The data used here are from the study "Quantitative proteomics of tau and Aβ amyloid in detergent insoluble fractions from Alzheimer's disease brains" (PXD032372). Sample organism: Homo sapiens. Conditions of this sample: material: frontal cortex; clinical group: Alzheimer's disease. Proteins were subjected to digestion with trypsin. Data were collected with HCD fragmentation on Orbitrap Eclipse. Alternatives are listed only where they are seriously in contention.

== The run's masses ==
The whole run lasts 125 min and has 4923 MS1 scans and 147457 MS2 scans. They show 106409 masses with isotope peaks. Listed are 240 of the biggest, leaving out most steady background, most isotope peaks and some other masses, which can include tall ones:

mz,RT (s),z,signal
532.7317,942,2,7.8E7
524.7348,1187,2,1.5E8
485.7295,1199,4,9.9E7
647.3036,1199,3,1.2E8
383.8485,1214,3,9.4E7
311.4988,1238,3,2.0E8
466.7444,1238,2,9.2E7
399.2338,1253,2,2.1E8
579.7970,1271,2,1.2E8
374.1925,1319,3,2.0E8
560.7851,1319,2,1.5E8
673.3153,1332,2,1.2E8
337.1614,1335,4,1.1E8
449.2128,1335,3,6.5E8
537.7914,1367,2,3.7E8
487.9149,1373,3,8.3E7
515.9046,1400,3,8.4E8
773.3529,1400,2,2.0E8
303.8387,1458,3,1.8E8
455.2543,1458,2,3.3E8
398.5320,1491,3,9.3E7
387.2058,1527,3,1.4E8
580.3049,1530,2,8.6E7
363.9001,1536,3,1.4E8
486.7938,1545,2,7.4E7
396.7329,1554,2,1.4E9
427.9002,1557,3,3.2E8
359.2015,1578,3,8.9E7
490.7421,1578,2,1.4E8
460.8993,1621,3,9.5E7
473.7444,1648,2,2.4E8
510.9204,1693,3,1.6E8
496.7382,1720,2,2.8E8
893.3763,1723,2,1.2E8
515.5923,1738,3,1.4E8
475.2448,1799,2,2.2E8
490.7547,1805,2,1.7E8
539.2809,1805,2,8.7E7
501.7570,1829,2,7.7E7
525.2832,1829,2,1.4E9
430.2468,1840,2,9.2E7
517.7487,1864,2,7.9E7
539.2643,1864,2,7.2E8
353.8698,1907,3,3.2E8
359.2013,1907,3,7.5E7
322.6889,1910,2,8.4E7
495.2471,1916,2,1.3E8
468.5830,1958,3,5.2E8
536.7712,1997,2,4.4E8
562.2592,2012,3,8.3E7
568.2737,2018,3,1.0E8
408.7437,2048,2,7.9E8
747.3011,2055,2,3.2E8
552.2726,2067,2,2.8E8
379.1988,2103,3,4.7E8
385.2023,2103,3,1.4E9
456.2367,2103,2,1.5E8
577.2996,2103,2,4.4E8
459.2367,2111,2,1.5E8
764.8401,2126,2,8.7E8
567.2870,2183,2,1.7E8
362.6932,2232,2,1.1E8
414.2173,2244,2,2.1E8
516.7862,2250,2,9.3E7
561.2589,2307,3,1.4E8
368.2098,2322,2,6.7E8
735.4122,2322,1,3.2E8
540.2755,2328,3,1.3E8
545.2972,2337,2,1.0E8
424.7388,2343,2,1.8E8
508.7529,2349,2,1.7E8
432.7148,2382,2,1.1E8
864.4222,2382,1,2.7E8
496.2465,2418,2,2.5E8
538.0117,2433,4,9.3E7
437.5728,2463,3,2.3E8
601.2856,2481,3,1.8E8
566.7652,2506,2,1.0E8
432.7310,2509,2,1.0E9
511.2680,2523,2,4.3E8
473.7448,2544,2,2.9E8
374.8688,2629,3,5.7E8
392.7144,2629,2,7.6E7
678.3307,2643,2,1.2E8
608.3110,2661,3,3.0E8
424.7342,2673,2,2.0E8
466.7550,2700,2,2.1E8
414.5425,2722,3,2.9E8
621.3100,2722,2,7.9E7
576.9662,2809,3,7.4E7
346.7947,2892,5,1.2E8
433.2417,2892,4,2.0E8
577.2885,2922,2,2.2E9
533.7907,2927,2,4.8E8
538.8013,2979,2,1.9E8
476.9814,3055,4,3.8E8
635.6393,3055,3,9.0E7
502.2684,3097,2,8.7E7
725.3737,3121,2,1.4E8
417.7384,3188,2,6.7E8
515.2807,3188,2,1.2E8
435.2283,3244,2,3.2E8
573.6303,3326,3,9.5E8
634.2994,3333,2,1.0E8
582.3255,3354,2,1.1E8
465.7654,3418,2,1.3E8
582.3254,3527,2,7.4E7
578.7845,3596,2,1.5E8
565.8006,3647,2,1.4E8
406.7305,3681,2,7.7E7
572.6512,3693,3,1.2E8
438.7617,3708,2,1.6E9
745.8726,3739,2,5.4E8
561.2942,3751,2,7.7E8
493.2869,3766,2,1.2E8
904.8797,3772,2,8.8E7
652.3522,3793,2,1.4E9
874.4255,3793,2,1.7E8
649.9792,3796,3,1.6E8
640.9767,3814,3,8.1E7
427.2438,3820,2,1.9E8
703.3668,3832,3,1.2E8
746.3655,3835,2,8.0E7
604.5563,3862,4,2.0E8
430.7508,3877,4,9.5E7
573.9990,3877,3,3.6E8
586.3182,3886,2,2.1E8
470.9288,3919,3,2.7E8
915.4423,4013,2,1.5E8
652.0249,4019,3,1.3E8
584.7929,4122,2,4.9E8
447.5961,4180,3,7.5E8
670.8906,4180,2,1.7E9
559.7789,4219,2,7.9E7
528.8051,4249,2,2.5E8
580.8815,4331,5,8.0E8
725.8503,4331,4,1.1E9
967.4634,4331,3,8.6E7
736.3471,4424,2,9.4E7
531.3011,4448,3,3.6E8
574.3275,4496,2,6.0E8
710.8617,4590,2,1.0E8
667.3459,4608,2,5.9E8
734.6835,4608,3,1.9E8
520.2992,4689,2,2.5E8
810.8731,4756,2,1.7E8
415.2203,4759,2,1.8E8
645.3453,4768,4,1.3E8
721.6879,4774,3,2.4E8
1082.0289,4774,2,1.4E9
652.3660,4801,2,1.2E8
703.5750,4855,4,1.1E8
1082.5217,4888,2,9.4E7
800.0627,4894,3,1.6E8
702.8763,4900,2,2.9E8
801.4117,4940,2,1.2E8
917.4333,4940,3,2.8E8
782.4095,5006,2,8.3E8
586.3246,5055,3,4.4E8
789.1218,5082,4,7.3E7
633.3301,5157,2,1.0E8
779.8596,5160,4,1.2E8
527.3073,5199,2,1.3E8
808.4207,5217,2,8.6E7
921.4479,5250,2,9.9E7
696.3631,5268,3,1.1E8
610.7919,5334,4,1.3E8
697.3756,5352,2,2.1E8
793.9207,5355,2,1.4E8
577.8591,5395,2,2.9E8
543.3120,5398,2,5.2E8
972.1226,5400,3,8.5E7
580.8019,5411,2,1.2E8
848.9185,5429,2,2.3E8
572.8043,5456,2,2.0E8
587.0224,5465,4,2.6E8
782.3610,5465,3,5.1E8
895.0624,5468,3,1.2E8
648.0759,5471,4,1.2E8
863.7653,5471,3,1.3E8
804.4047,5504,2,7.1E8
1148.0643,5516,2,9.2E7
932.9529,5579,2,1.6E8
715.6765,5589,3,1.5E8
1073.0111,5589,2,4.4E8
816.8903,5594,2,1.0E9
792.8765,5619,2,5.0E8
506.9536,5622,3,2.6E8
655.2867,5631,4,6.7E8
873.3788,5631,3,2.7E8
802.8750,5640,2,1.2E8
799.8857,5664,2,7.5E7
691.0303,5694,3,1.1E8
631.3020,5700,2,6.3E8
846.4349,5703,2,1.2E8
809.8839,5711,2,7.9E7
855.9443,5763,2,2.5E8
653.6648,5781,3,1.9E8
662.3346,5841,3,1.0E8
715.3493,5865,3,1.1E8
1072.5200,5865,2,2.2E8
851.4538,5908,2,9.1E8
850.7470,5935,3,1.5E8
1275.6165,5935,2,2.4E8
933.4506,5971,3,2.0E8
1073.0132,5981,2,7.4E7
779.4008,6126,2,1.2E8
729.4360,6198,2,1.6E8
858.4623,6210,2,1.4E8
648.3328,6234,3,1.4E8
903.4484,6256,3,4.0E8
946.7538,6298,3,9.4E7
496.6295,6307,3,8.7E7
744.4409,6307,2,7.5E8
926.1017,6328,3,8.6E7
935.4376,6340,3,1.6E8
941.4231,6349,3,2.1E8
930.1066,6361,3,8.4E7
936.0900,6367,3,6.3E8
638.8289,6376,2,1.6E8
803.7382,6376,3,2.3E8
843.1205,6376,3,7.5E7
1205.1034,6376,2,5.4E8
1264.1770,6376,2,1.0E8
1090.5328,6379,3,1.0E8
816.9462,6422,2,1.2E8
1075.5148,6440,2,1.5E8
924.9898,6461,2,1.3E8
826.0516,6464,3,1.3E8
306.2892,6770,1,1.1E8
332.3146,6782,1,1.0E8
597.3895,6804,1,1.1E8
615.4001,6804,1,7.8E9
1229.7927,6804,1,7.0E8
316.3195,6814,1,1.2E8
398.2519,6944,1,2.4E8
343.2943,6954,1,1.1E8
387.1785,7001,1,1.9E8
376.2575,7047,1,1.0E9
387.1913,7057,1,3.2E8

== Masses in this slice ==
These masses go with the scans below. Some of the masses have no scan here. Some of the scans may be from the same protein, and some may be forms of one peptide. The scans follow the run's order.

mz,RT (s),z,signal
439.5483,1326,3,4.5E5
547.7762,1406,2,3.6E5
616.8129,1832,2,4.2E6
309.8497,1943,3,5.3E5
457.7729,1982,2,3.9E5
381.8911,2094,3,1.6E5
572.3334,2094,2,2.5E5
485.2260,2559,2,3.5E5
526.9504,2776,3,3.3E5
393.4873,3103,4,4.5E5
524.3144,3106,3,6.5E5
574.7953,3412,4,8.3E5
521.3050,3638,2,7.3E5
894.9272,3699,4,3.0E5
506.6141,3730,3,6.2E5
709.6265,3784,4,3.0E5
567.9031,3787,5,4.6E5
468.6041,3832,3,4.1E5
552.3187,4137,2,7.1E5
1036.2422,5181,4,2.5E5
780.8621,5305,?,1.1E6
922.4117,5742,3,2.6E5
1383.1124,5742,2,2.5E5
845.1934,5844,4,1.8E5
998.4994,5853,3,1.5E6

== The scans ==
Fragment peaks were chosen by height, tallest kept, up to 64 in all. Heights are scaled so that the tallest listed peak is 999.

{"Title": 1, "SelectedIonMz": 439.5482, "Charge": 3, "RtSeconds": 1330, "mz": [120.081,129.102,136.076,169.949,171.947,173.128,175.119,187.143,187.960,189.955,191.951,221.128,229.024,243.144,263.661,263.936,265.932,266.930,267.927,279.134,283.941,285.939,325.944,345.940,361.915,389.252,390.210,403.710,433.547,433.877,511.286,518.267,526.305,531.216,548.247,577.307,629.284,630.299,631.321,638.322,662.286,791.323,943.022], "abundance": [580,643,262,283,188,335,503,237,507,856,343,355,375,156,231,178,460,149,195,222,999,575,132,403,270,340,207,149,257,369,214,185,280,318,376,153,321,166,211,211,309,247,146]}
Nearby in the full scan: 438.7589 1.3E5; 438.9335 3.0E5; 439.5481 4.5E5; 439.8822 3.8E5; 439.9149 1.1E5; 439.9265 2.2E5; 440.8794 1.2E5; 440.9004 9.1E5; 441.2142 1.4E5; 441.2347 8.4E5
Sequence: RFEDNEHTLR
P(correct): 99%
Other contenders: none
Explained peaks: 120.081 (imm(F)), 175.119 (y1), 263.661 (y4^2), 389.252 (y3), 433.547 (precursor-H2O^3), 433.877 (precursor-NH3^3), 526.305 (y4), 531.216 (b4-NH3), 548.247 (b4), 638.322 (y5-NH3), 662.286 (b5), 791.323 (b6)

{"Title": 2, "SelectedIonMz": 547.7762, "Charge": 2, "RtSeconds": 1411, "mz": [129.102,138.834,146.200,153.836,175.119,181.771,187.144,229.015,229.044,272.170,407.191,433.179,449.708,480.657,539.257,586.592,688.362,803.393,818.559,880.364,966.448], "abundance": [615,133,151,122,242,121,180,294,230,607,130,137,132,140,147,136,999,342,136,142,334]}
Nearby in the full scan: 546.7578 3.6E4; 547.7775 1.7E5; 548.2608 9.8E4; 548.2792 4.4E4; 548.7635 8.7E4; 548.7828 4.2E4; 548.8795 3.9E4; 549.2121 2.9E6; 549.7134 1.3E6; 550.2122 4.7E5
Sequence: KYDPELSSR
P(correct): 90%
Other contenders: none
Explained peaks: 175.119 (y1), 407.191 (b3), 539.257 (precursor-NH3^2), 688.362 (y6), 803.393 (y7), 966.448 (y8)

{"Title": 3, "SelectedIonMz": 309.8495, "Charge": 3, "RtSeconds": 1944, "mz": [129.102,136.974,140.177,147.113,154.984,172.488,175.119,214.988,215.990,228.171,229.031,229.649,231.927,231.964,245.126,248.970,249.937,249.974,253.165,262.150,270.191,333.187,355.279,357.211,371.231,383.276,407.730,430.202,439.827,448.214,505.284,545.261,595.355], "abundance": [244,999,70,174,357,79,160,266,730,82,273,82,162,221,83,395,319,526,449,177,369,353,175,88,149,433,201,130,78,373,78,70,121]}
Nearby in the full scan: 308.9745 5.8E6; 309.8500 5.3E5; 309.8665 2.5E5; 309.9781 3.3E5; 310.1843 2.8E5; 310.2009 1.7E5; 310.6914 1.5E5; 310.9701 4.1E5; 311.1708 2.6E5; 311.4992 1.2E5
Sequence: LRLPDASR
P(correct): 99%
Other contenders: none
Explained peaks: 175.119 (y1), 245.126 (y2-NH3), 253.165 (b2-NH3), 262.150 (y2), 270.191 (b2), 333.187 (y3), 355.279 (a3), 383.276 (b3), 407.730 (y7^2), 430.202 (y4-H2O), 448.214 (y4), 545.261 (y5), 595.355 (b5)

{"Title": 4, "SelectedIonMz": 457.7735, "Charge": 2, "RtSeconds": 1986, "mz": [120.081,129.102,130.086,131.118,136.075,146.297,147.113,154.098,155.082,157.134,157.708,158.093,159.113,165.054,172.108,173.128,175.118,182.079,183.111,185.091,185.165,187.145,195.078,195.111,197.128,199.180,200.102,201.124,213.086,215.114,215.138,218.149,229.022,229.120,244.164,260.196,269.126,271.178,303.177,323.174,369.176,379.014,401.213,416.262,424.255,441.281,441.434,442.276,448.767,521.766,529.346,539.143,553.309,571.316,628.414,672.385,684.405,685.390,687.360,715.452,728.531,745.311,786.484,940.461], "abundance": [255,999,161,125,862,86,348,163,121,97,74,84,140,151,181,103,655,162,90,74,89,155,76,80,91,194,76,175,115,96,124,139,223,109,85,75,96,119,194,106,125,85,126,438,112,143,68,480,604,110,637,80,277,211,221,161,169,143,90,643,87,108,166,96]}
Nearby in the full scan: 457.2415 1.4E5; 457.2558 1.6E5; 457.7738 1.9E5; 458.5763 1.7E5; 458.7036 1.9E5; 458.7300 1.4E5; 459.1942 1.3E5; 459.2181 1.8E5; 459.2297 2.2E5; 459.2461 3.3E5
Sequence: QASVIIQR
P(correct): 99%
Other contenders: none
Explained peaks: 158.093 (y1-NH3), 172.108 (a2), 175.118 (y1), 200.102 (b2), 269.126 (b3-H2O), 303.177 (y2), 369.176 (b4-NH3), 416.262 (y3), 448.767 (precursor-H2O^2), 529.346 (y4), 628.414 (y5), 715.452 (y6), 786.484 (y7)

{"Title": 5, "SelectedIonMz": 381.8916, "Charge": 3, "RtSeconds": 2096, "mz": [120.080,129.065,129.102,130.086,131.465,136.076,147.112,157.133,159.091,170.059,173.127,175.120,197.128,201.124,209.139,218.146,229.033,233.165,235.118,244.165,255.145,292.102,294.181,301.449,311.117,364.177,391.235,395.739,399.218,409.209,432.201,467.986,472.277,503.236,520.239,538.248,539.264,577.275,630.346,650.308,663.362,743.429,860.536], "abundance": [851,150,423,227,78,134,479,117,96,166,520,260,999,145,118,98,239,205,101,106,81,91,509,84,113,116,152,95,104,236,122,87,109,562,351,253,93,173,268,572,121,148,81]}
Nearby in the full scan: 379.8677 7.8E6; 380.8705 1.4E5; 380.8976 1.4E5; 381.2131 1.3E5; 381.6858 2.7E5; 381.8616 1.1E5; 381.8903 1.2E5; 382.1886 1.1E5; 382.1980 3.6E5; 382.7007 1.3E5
Sequence: SLTVLPKEEK
P(correct): 90%
Other contenders: none
Explained peaks: 129.102 (y1-H2O), 130.086 (y1-NH3), 147.112 (y1), 173.127 (a2), 201.124 (b2), 472.277 (y8^2), 630.346 (y5), 743.429 (y6)

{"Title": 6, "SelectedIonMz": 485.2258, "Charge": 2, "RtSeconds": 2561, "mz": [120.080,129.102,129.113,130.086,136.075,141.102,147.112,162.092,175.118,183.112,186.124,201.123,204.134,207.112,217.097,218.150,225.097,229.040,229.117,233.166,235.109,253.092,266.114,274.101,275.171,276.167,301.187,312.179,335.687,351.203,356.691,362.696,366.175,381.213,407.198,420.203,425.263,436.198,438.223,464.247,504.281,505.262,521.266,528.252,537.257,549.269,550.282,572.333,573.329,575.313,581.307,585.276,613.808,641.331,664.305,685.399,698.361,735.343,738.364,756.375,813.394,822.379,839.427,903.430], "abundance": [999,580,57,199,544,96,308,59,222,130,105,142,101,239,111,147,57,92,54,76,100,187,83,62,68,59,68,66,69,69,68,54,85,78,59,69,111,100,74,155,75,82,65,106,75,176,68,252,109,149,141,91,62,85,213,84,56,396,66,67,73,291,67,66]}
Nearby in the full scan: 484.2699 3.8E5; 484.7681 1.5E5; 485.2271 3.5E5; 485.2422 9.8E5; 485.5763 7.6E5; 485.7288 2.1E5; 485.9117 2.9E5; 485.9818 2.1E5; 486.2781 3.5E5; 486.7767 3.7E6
Sequence: FSADLTC(cam)R
P(correct): 75%
Other contenders: anything else (confidence 25%)
Explained peaks: 120.080 (imm(F)), 129.113 (imm(R)), 175.118 (y1), 207.112 (a2), 217.097 (b2-H2O), 235.109 (b2), 274.101 (internal SAD), 436.198 (y3), 664.305 (y5), 735.343 (y6), 822.379 (y7)

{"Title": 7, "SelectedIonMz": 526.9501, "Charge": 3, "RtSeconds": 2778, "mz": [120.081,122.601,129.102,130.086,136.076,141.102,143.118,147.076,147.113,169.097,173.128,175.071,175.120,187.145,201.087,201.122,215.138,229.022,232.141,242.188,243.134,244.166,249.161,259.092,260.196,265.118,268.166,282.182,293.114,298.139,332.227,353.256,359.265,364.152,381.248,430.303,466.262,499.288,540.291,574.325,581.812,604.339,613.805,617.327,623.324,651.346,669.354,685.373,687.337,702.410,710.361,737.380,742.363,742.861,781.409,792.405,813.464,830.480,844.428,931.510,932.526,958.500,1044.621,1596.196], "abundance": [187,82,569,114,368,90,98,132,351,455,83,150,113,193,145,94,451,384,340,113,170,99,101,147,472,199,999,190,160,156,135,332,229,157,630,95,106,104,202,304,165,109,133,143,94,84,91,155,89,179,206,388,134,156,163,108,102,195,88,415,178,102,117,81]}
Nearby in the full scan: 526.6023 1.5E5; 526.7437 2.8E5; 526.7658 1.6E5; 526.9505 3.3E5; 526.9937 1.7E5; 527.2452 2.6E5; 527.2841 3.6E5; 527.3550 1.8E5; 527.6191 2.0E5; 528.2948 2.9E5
Sequence: LEEYLTQQEIGKK
P(correct): 99%
Other contenders: none
Explained peaks: 129.102 (y1-H2O), 130.086 (y1-NH3), 136.076 (imm(Y)), 147.113 (y1), 215.138 (a2), 243.134 (b2), 332.227 (y3), 466.262 (y8^2), 604.339 (y10^2), 702.410 (y6), 830.480 (y7), 931.510 (y8), 1044.621 (y9)

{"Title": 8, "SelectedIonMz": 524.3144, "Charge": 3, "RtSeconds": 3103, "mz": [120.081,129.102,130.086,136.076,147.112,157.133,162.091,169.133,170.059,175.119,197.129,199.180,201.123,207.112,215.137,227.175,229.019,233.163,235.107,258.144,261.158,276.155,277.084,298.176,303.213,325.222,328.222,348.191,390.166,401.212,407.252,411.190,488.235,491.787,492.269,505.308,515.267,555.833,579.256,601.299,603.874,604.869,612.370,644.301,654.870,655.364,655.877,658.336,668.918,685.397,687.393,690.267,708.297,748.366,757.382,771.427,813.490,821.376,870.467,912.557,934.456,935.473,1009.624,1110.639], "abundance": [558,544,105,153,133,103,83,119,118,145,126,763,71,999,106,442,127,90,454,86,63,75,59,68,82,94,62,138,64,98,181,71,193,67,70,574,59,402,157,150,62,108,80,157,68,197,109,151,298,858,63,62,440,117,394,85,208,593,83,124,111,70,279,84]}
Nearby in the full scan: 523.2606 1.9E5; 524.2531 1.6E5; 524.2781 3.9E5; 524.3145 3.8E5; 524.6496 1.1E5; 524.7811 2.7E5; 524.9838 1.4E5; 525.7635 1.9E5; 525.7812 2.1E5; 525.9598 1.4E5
Sequence: SFLITPVKPAVDRK
P(correct): 99%
Other contenders: none
Explained peaks: 120.081 (imm(F)), 129.102 (y1-H2O), 130.086 (y1-NH3), 147.112 (y1), 169.133 (internal PV-CO), 197.129 (internal PV), 199.180 (internal LI-CO), 207.112 (a2), 215.137 (internal IT), 227.175 (internal LI), 233.163 (internal FL-CO), 235.107 (b2), 261.158 (internal FL), 298.176 (internal TPV), 303.213 (y2), 325.222 (internal PVK), 328.222 (internal LIT), 348.191 (b3), 401.212 (y3-NH3), 407.252 (y7^2), 505.308 (y9^2), 555.833 (y10^2), 612.370 (y11^2), 668.918 (y12^2), 685.397 (y6), 813.490 (y7), 912.557 (y8), 1009.624 (y9)

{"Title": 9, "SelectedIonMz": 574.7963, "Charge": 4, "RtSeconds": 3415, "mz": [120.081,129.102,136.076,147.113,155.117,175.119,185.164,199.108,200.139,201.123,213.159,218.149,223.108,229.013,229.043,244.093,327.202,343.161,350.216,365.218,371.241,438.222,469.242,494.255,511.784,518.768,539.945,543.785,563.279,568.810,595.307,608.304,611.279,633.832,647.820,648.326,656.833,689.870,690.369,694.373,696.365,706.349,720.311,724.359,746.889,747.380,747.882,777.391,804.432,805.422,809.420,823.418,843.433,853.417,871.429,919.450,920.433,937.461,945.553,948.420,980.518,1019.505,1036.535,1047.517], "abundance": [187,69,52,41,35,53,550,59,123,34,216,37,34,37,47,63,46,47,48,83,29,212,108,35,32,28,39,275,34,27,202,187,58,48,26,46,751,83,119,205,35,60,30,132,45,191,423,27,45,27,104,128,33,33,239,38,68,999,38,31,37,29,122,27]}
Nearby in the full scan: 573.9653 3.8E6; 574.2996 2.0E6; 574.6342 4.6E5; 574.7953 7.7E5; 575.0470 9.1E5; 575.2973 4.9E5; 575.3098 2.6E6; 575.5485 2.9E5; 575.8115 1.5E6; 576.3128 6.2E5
Sequence: ALSHDSIFIPESGQDATRPVR
P(correct): 90%
Other contenders: none
Explained peaks: 120.081 (imm(F)), 175.119 (y1), 350.216 (y6^2), 371.241 (y3), 438.222 (y12^3), 543.785 (y10^2), 608.304 (y11^2), 611.279 (b6), 647.820 (y12-H2O^2), 648.326 (y12-NH3^2), 656.833 (y12^2), 696.365 (a7), 706.349 (b7-H2O), 724.359 (b7), 843.433 (a8), 853.417 (b8-H2O), 871.429 (b8), 1047.517 (y19-H2O^2)

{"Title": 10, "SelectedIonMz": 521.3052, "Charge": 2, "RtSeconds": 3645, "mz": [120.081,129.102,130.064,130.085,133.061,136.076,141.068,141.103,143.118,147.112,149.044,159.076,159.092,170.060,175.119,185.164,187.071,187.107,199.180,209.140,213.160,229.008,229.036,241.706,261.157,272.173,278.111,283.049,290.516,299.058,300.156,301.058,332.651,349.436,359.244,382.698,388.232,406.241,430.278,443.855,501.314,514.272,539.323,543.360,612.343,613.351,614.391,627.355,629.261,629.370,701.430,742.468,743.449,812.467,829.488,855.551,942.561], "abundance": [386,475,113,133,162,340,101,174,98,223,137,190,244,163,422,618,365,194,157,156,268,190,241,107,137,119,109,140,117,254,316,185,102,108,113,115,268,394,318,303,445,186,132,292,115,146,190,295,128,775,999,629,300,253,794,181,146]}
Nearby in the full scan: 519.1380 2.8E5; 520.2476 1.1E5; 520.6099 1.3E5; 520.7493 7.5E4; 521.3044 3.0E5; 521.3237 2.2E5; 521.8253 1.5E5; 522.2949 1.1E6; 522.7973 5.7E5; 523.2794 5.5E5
Sequence: GEILQIVNR
P(correct): 99%
Other contenders: none
Explained peaks: 159.076 (a2), 175.119 (y1), 187.071 (b2), 300.156 (b3), 388.232 (y3), 501.314 (y4), 612.343 (y5-NH3), 629.370 (y5), 742.468 (y6), 855.551 (y7)
Another precursor seems to contribute: VLQSALAAIR [z=2] - 213.160 (b2), 359.244 (y3), 430.278 (y4), 543.360 (y5), 701.430 (y7), 829.488 (y8)

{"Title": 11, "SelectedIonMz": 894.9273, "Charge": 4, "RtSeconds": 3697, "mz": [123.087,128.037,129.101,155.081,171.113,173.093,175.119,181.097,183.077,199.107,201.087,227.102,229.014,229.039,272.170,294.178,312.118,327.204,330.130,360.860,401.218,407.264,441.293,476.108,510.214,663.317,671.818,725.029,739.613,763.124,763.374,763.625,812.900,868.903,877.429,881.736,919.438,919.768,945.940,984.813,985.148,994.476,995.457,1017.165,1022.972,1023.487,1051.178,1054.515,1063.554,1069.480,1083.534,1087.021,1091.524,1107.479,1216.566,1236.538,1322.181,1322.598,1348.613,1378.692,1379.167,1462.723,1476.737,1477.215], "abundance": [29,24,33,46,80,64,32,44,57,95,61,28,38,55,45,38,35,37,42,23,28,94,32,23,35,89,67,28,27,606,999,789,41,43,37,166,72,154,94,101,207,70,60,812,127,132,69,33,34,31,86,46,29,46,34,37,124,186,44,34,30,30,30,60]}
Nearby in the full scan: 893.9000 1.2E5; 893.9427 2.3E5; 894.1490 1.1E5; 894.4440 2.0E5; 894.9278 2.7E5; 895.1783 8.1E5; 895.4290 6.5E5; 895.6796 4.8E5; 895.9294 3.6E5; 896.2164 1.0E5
Sequence: EAEPTPPVLPDEEKGPPGPAPEPEREAETEPER
P(correct): 90%
Other contenders: none
Explained peaks: 173.093 (a2), 175.119 (y1), 183.077 (b2-H2O), 201.087 (b2), 312.118 (b3-H2O), 330.130 (b3), 401.218 (y3), 407.264 (internal PPVL), 510.214 (b5-H2O), 663.317 (y18^3), 671.818 (y11^2), 725.029 (y20^3), 868.903 (y15^2), 881.736 (y24^3), 919.438 (y25^3), 919.768 (y25^3 iso1), 945.940 (y17^2), 984.813 (y27^3), 985.148 (y27^3 iso1), 994.476 (y18^2), 1017.165 (y28^3), 1022.972 (y19^2), 1087.021 (y20^2), 1476.737 (y27^2)

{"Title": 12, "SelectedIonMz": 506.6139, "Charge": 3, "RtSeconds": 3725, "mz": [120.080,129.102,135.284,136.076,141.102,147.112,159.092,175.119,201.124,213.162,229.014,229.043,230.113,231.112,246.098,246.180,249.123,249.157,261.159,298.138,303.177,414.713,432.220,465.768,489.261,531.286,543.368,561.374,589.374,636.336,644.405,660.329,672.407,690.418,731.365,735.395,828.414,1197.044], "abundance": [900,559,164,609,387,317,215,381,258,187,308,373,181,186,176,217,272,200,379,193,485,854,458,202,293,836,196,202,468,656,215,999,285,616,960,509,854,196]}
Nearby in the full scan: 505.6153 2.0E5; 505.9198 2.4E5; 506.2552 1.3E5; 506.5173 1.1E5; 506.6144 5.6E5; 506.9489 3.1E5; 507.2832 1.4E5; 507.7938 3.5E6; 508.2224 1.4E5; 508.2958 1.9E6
Sequence: KLFSLTPAEVEQR
P(correct): 99%
Other contenders: none
Explained peaks: 120.080 (imm(F)), 175.119 (y1), 201.124 (internal SL), 261.159 (internal LF), 298.138 (internal PAE), 303.177 (y2), 414.713 (y7^2), 432.220 (y3), 531.286 (y4), 561.374 (a5), 589.374 (b5), 660.329 (y5), 672.407 (b6-H2O), 690.418 (b6), 731.365 (y6), 828.414 (y7)

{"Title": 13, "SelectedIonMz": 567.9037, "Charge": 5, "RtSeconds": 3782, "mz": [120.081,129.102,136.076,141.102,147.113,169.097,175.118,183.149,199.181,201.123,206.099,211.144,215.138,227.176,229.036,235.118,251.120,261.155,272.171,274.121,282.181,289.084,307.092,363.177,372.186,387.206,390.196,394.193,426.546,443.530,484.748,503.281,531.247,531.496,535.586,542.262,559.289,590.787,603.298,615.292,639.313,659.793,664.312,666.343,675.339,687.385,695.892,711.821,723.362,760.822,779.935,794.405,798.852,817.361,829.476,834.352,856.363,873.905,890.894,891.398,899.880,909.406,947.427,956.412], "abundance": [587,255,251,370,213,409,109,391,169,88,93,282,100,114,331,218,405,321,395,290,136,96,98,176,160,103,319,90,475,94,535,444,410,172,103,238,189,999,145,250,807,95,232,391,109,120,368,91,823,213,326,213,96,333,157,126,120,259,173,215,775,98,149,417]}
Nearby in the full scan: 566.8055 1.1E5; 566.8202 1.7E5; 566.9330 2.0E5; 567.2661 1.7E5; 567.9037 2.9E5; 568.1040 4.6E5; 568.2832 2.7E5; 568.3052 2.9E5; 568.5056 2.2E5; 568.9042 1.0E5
Sequence: KPLLQSFTLPHQPAPPDAGPGEREPR
P(correct): 90%
Other contenders: none
Explained peaks: 120.081 (imm(F)), 175.118 (y1), 272.171 (y2), 282.181 (b5-NH3^2), 363.177 (internal PHQ), 372.186 (y6^2), 394.193 (y11^3), 426.546 (y12^3), 484.748 (y9^2), 542.262 (y10^2), 590.787 (y11^2), 603.298 (y17^3), 639.313 (y12^2), 687.385 (b12-NH3^2), 695.892 (b12^2), 723.362 (y14^2), 779.935 (b14^2)

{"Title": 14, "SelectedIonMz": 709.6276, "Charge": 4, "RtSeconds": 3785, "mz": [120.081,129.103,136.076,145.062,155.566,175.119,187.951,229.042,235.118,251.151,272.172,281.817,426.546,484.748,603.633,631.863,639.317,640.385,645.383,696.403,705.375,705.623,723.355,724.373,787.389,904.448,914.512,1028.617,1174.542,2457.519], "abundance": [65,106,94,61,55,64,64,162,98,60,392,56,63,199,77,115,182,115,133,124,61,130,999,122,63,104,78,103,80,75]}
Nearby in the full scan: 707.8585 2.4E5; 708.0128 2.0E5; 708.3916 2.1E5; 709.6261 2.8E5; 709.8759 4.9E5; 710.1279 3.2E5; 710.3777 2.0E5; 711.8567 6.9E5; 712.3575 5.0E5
Same neutral mass as scan 13, in a different charge state and at about the same time. Recurring here: that scan's y1, y2, y9^2, y12^2, y12^3 and y14^2.
Sequence: KPLLQSFTLPHQPAPPDAGPGEREPR
P(correct): 90%
Other contenders: none
Explained peaks: 120.081 (imm(F)), 175.119 (y1), 235.118 (internal PH), 272.172 (y2), 426.546 (y12^3), 484.748 (y9^2), 631.863 (b11^2), 639.317 (y12^2), 705.375 (precursor-NH3^4), 705.623 (precursor-NH3^4 iso1), 723.355 (y14^2), 787.389 (y15^2), 904.448 (y17^2), 1028.617 (b9)

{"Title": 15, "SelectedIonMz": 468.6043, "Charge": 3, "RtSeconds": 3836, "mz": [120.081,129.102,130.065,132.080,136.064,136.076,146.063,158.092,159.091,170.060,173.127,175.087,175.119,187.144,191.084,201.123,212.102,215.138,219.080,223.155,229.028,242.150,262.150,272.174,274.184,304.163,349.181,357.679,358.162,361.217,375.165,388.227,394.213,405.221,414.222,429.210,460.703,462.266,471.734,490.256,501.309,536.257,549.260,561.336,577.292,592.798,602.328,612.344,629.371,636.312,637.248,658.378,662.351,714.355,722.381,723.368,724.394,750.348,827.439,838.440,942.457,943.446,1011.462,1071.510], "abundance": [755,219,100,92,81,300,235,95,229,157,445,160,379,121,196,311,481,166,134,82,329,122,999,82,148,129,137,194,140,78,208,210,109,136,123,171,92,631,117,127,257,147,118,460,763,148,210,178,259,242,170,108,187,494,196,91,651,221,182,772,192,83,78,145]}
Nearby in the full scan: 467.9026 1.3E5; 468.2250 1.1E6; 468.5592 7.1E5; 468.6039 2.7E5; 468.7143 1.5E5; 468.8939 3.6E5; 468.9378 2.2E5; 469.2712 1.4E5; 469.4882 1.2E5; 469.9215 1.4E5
Compared with scan 10, the neutral mass is about 362.20 Da heavier. The peaks in common include scan 10's y1, y3, y4 and y5. Shifted by that mass: that scan's b2 to 549.260 (b5 here), b3 to 662.351 (b6 here).
Sequence: FSKGEILQIVNR
P(correct): 98%
Other contenders: none
Explained peaks: 120.081 (imm(F)), 158.092 (y1-NH3), 175.119 (y1), 388.227 (y3), 501.309 (y4), 549.260 (b5), 612.344 (y5-NH3), 629.371 (y5), 662.351 (b6)

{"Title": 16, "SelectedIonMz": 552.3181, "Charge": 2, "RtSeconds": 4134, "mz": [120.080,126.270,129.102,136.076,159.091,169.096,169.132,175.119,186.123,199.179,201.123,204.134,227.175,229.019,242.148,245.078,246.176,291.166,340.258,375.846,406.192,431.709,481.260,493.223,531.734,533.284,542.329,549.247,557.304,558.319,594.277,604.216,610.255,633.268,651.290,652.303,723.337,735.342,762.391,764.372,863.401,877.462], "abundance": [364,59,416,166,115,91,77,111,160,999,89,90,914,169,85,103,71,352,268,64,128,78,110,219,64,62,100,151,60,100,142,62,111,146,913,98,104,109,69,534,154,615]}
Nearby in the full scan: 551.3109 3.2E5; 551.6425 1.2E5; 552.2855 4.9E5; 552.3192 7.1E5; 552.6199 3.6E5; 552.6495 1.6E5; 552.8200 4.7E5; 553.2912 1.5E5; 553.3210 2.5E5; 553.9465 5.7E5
Sequence: IILLQSTC(cam)R
P(correct): 40%
Other contenders: anything else (confidence 60%)
Explained peaks: 175.119 (y1), 199.179 (a2), 227.175 (b2), 242.148 (internal LQ), 340.258 (b3), 633.268 (y5-H2O), 651.290 (y5), 764.372 (y6), 877.462 (y7)

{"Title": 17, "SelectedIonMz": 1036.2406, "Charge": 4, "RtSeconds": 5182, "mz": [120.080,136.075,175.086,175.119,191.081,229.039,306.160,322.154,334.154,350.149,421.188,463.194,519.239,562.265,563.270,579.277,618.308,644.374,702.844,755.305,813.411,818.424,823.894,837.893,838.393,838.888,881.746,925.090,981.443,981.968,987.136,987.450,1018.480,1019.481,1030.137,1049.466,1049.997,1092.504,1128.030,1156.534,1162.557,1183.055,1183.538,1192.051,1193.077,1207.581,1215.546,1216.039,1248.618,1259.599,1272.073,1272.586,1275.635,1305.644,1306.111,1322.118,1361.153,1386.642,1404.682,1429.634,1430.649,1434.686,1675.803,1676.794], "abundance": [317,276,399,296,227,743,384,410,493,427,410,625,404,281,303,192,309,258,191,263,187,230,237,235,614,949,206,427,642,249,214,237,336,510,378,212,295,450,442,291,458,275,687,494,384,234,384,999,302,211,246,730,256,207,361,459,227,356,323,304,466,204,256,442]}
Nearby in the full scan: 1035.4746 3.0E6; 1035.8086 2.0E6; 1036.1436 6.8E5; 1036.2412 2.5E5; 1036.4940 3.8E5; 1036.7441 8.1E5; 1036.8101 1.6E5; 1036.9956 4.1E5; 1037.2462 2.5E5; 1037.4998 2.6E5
Sequence: YWALGQKDEALEQNIQALEENHQTQEQESLVQEDK
P(correct): 90%
Other contenders: none
Explained peaks: 136.075 (imm(Y)), 322.154 (a2), 350.149 (b2), 421.188 (b3), 519.239 (y4), 618.308 (y5), 702.844 (b12^2), 818.424 (y7), 823.894 (b14^2), 1092.504 (y18^2), 1128.030 (y19^2), 1162.557 (b10), 1183.055 (y20-H2O^2), 1183.538 (y20-NH3^2), 1192.051 (y20^2), 1275.635 (b11), 1404.682 (b12)
Another precursor seems to contribute: FWEVISDEHGIDPTGTYHGDSDLQLDR [z=3] - 175.119 (y1), 334.154 (b2), 463.194 (b3), 562.265 (b4), 644.374 (y5), 1018.480 (y9)

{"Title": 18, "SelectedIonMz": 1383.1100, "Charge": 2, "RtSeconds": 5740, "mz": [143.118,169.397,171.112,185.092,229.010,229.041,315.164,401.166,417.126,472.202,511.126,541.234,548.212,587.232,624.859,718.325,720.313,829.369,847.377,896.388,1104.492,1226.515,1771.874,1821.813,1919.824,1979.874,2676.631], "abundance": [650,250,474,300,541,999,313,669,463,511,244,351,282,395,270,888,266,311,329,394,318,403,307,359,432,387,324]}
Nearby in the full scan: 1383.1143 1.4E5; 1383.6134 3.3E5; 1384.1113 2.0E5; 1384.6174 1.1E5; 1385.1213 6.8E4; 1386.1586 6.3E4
Sequence: GIGSPSTDASASDVHGNFAFEGIGDEDL
P(correct): 90%
Other contenders: none
Explained peaks: 143.118 (a2), 171.112 (b2), 315.164 (b4), 401.166 (internal PSTD), 417.126 (internal GDED), 472.202 (internal PSTDA), 548.212 (y5), 718.325 (y7), 720.313 (b16^2), 829.369 (y8-H2O), 847.377 (y8), 1821.813 (y17), 1979.874 (y19)

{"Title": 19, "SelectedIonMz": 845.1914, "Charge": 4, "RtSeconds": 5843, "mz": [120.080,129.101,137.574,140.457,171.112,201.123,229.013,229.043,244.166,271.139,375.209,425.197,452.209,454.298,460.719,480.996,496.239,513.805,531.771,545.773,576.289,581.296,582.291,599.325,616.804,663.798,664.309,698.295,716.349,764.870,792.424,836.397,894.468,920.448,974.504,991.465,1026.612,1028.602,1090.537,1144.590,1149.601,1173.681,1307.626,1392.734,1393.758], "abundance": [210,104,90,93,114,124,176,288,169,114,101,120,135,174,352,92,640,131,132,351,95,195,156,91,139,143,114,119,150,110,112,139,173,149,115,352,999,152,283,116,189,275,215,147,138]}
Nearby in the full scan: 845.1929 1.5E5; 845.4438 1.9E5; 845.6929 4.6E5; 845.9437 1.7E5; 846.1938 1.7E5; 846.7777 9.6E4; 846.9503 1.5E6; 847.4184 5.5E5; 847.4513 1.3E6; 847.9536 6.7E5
Sequence: AAQHQANQAAVAAQAAAAAATVM(ox)AFPPGALHPLPK
P(correct): 90%
Other contenders: none
Explained peaks: 120.080 (imm(F)), 129.101 (y1-H2O), 171.112 (internal AV), 201.123 (internal TV), 244.166 (y2), 271.139 (b3), 425.197 (b8^2), 452.209 (b9-NH3^2), 454.298 (y4), 460.719 (b9^2), 496.239 (b10^2), 513.805 (y10^2), 545.773 (b11^2), 581.296 (b12^2), 616.804 (b13^2), 716.349 (b15^2), 894.468 (y18-NH3^2), 920.448 (b9), 991.465 (b10), 1026.612 (y10), 1090.537 (b11), 1173.681 (y11)

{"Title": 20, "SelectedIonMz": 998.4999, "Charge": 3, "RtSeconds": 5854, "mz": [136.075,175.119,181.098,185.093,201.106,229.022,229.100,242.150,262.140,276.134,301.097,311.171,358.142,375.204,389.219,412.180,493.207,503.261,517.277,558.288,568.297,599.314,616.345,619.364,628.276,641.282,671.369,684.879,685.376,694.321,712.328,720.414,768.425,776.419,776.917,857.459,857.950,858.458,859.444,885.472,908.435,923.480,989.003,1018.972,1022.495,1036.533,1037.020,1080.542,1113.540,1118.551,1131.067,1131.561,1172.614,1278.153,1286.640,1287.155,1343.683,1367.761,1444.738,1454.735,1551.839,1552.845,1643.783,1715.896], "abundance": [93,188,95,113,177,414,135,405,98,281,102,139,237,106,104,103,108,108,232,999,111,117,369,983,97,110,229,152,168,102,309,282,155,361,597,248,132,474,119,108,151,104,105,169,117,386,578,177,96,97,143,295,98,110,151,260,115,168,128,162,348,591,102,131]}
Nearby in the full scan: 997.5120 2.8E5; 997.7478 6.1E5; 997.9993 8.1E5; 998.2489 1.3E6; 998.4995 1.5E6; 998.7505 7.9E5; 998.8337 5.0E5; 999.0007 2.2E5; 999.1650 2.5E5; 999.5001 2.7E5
Sequence: SPQAQEAPVNIDEGLTGC(cam)TIQLLPAQDK
P(correct): 90%
Other contenders: none
Explained peaks: 185.093 (b2), 262.140 (y2), 558.288 (y5), 641.282 (b6), 671.369 (y6), 694.321 (b7-H2O), 712.328 (b7), 908.435 (b9), 1022.495 (b10), 1118.551 (b11-NH3), 1343.683 (y12), 1444.738 (y13)
Another precursor seems to contribute: LQFQVPEGLC(cam)ASSPTLTSPMEYPSPVNSLHTPPLHR [z=4] - 175.119 (y1), 242.150 (b2), 389.219 (b3), 517.277 (b4), 616.345 (b5), 619.364 (y5), 720.414 (y6), 1551.839 (y14)

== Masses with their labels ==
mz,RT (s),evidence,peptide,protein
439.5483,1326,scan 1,RFEDNEHTLR,MYO9A
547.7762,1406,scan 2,KYDPELSSR,MYO9A
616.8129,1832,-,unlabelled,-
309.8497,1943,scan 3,LRLPDASR,MAP1A
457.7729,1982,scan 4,QASVIIQR,MYO9A
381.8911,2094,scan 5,SLTVLPKEEK,CRACDL
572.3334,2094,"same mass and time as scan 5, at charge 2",SLTVLPKEEK,CRACDL
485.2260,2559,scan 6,FSADLTC(cam)R (uncertain),"SUPT6H, if the peptide is right"
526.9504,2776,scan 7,LEEYLTQQEIGKK,ANKLE2
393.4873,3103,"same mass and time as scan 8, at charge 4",SFLITPVKPAVDRK,CRACDL
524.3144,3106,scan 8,SFLITPVKPAVDRK,CRACDL
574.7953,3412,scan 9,ALSHDSIFIPESGQDATRPVR,CRACDL
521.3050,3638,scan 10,GEILQIVNR,PALS2
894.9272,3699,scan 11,EAEPTPPVLPDEEKGPPGPAPEPEREAETEPER,CRACDL
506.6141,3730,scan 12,KLFSLTPAEVEQR,SNX17
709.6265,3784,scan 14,KPLLQSFTLPHQPAPPDAGPGEREPR,CRACDL
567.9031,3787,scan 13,KPLLQSFTLPHQPAPPDAGPGEREPR,CRACDL
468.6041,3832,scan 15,FSKGEILQIVNR,PALS2
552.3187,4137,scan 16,IILLQSTC(cam)R (only a guess),"MYO9A, if the peptide is right"
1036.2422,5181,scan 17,YWALGQKDEALEQNIQALEENHQTQEQESLVQEDK,MAP1A
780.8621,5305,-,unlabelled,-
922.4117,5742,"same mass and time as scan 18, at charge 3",GIGSPSTDASASDVHGNFAFEGIGDEDL,SNX17
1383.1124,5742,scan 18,GIGSPSTDASASDVHGNFAFEGIGDEDL,SNX17
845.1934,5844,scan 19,AAQHQANQAAVAAQAAAAAATVM(ox)AFPPGALHPLPK,MBNL2
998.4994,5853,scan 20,SPQAQEAPVNIDEGLTGC(cam)TIQLLPAQDK,MAP1A

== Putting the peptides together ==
- Scans 1, 2 and 4: 3 peptides of Unconventional myosin-IXa (MYO9A, B2RTY4). These scans cover residues 10-19, 1044-1051 and 2051-2059 of its 2548 residues. Scan 16 may belong here too.
- Scans 3, 17 and 20: 3 peptides of Microtubule-associated protein 1A (MAP1A, P78559). These scans cover residues 143-150, 1069-1096 and 1555-1589 of its 2803 residues.
- Scans 5, 8, 9, 11, 13 and 14: 5 peptides of CRACD-like protein (CRACDL, Q6NV74). These scans cover residues 90-110, 438-470, 718-727, 765-790 and 881-894 of its 962 residues.
- Scans 10 and 15: 2 peptides of Protein PALS2 (PALS2, Q9NZW5). These scans cover residues 243-254 of its 540 residues.
- Scans 12 and 18: 2 peptides of Sorting nexin-17 (SNX17, Q15036). These scans cover residues 63-75 and 443-470 of its 470 residues.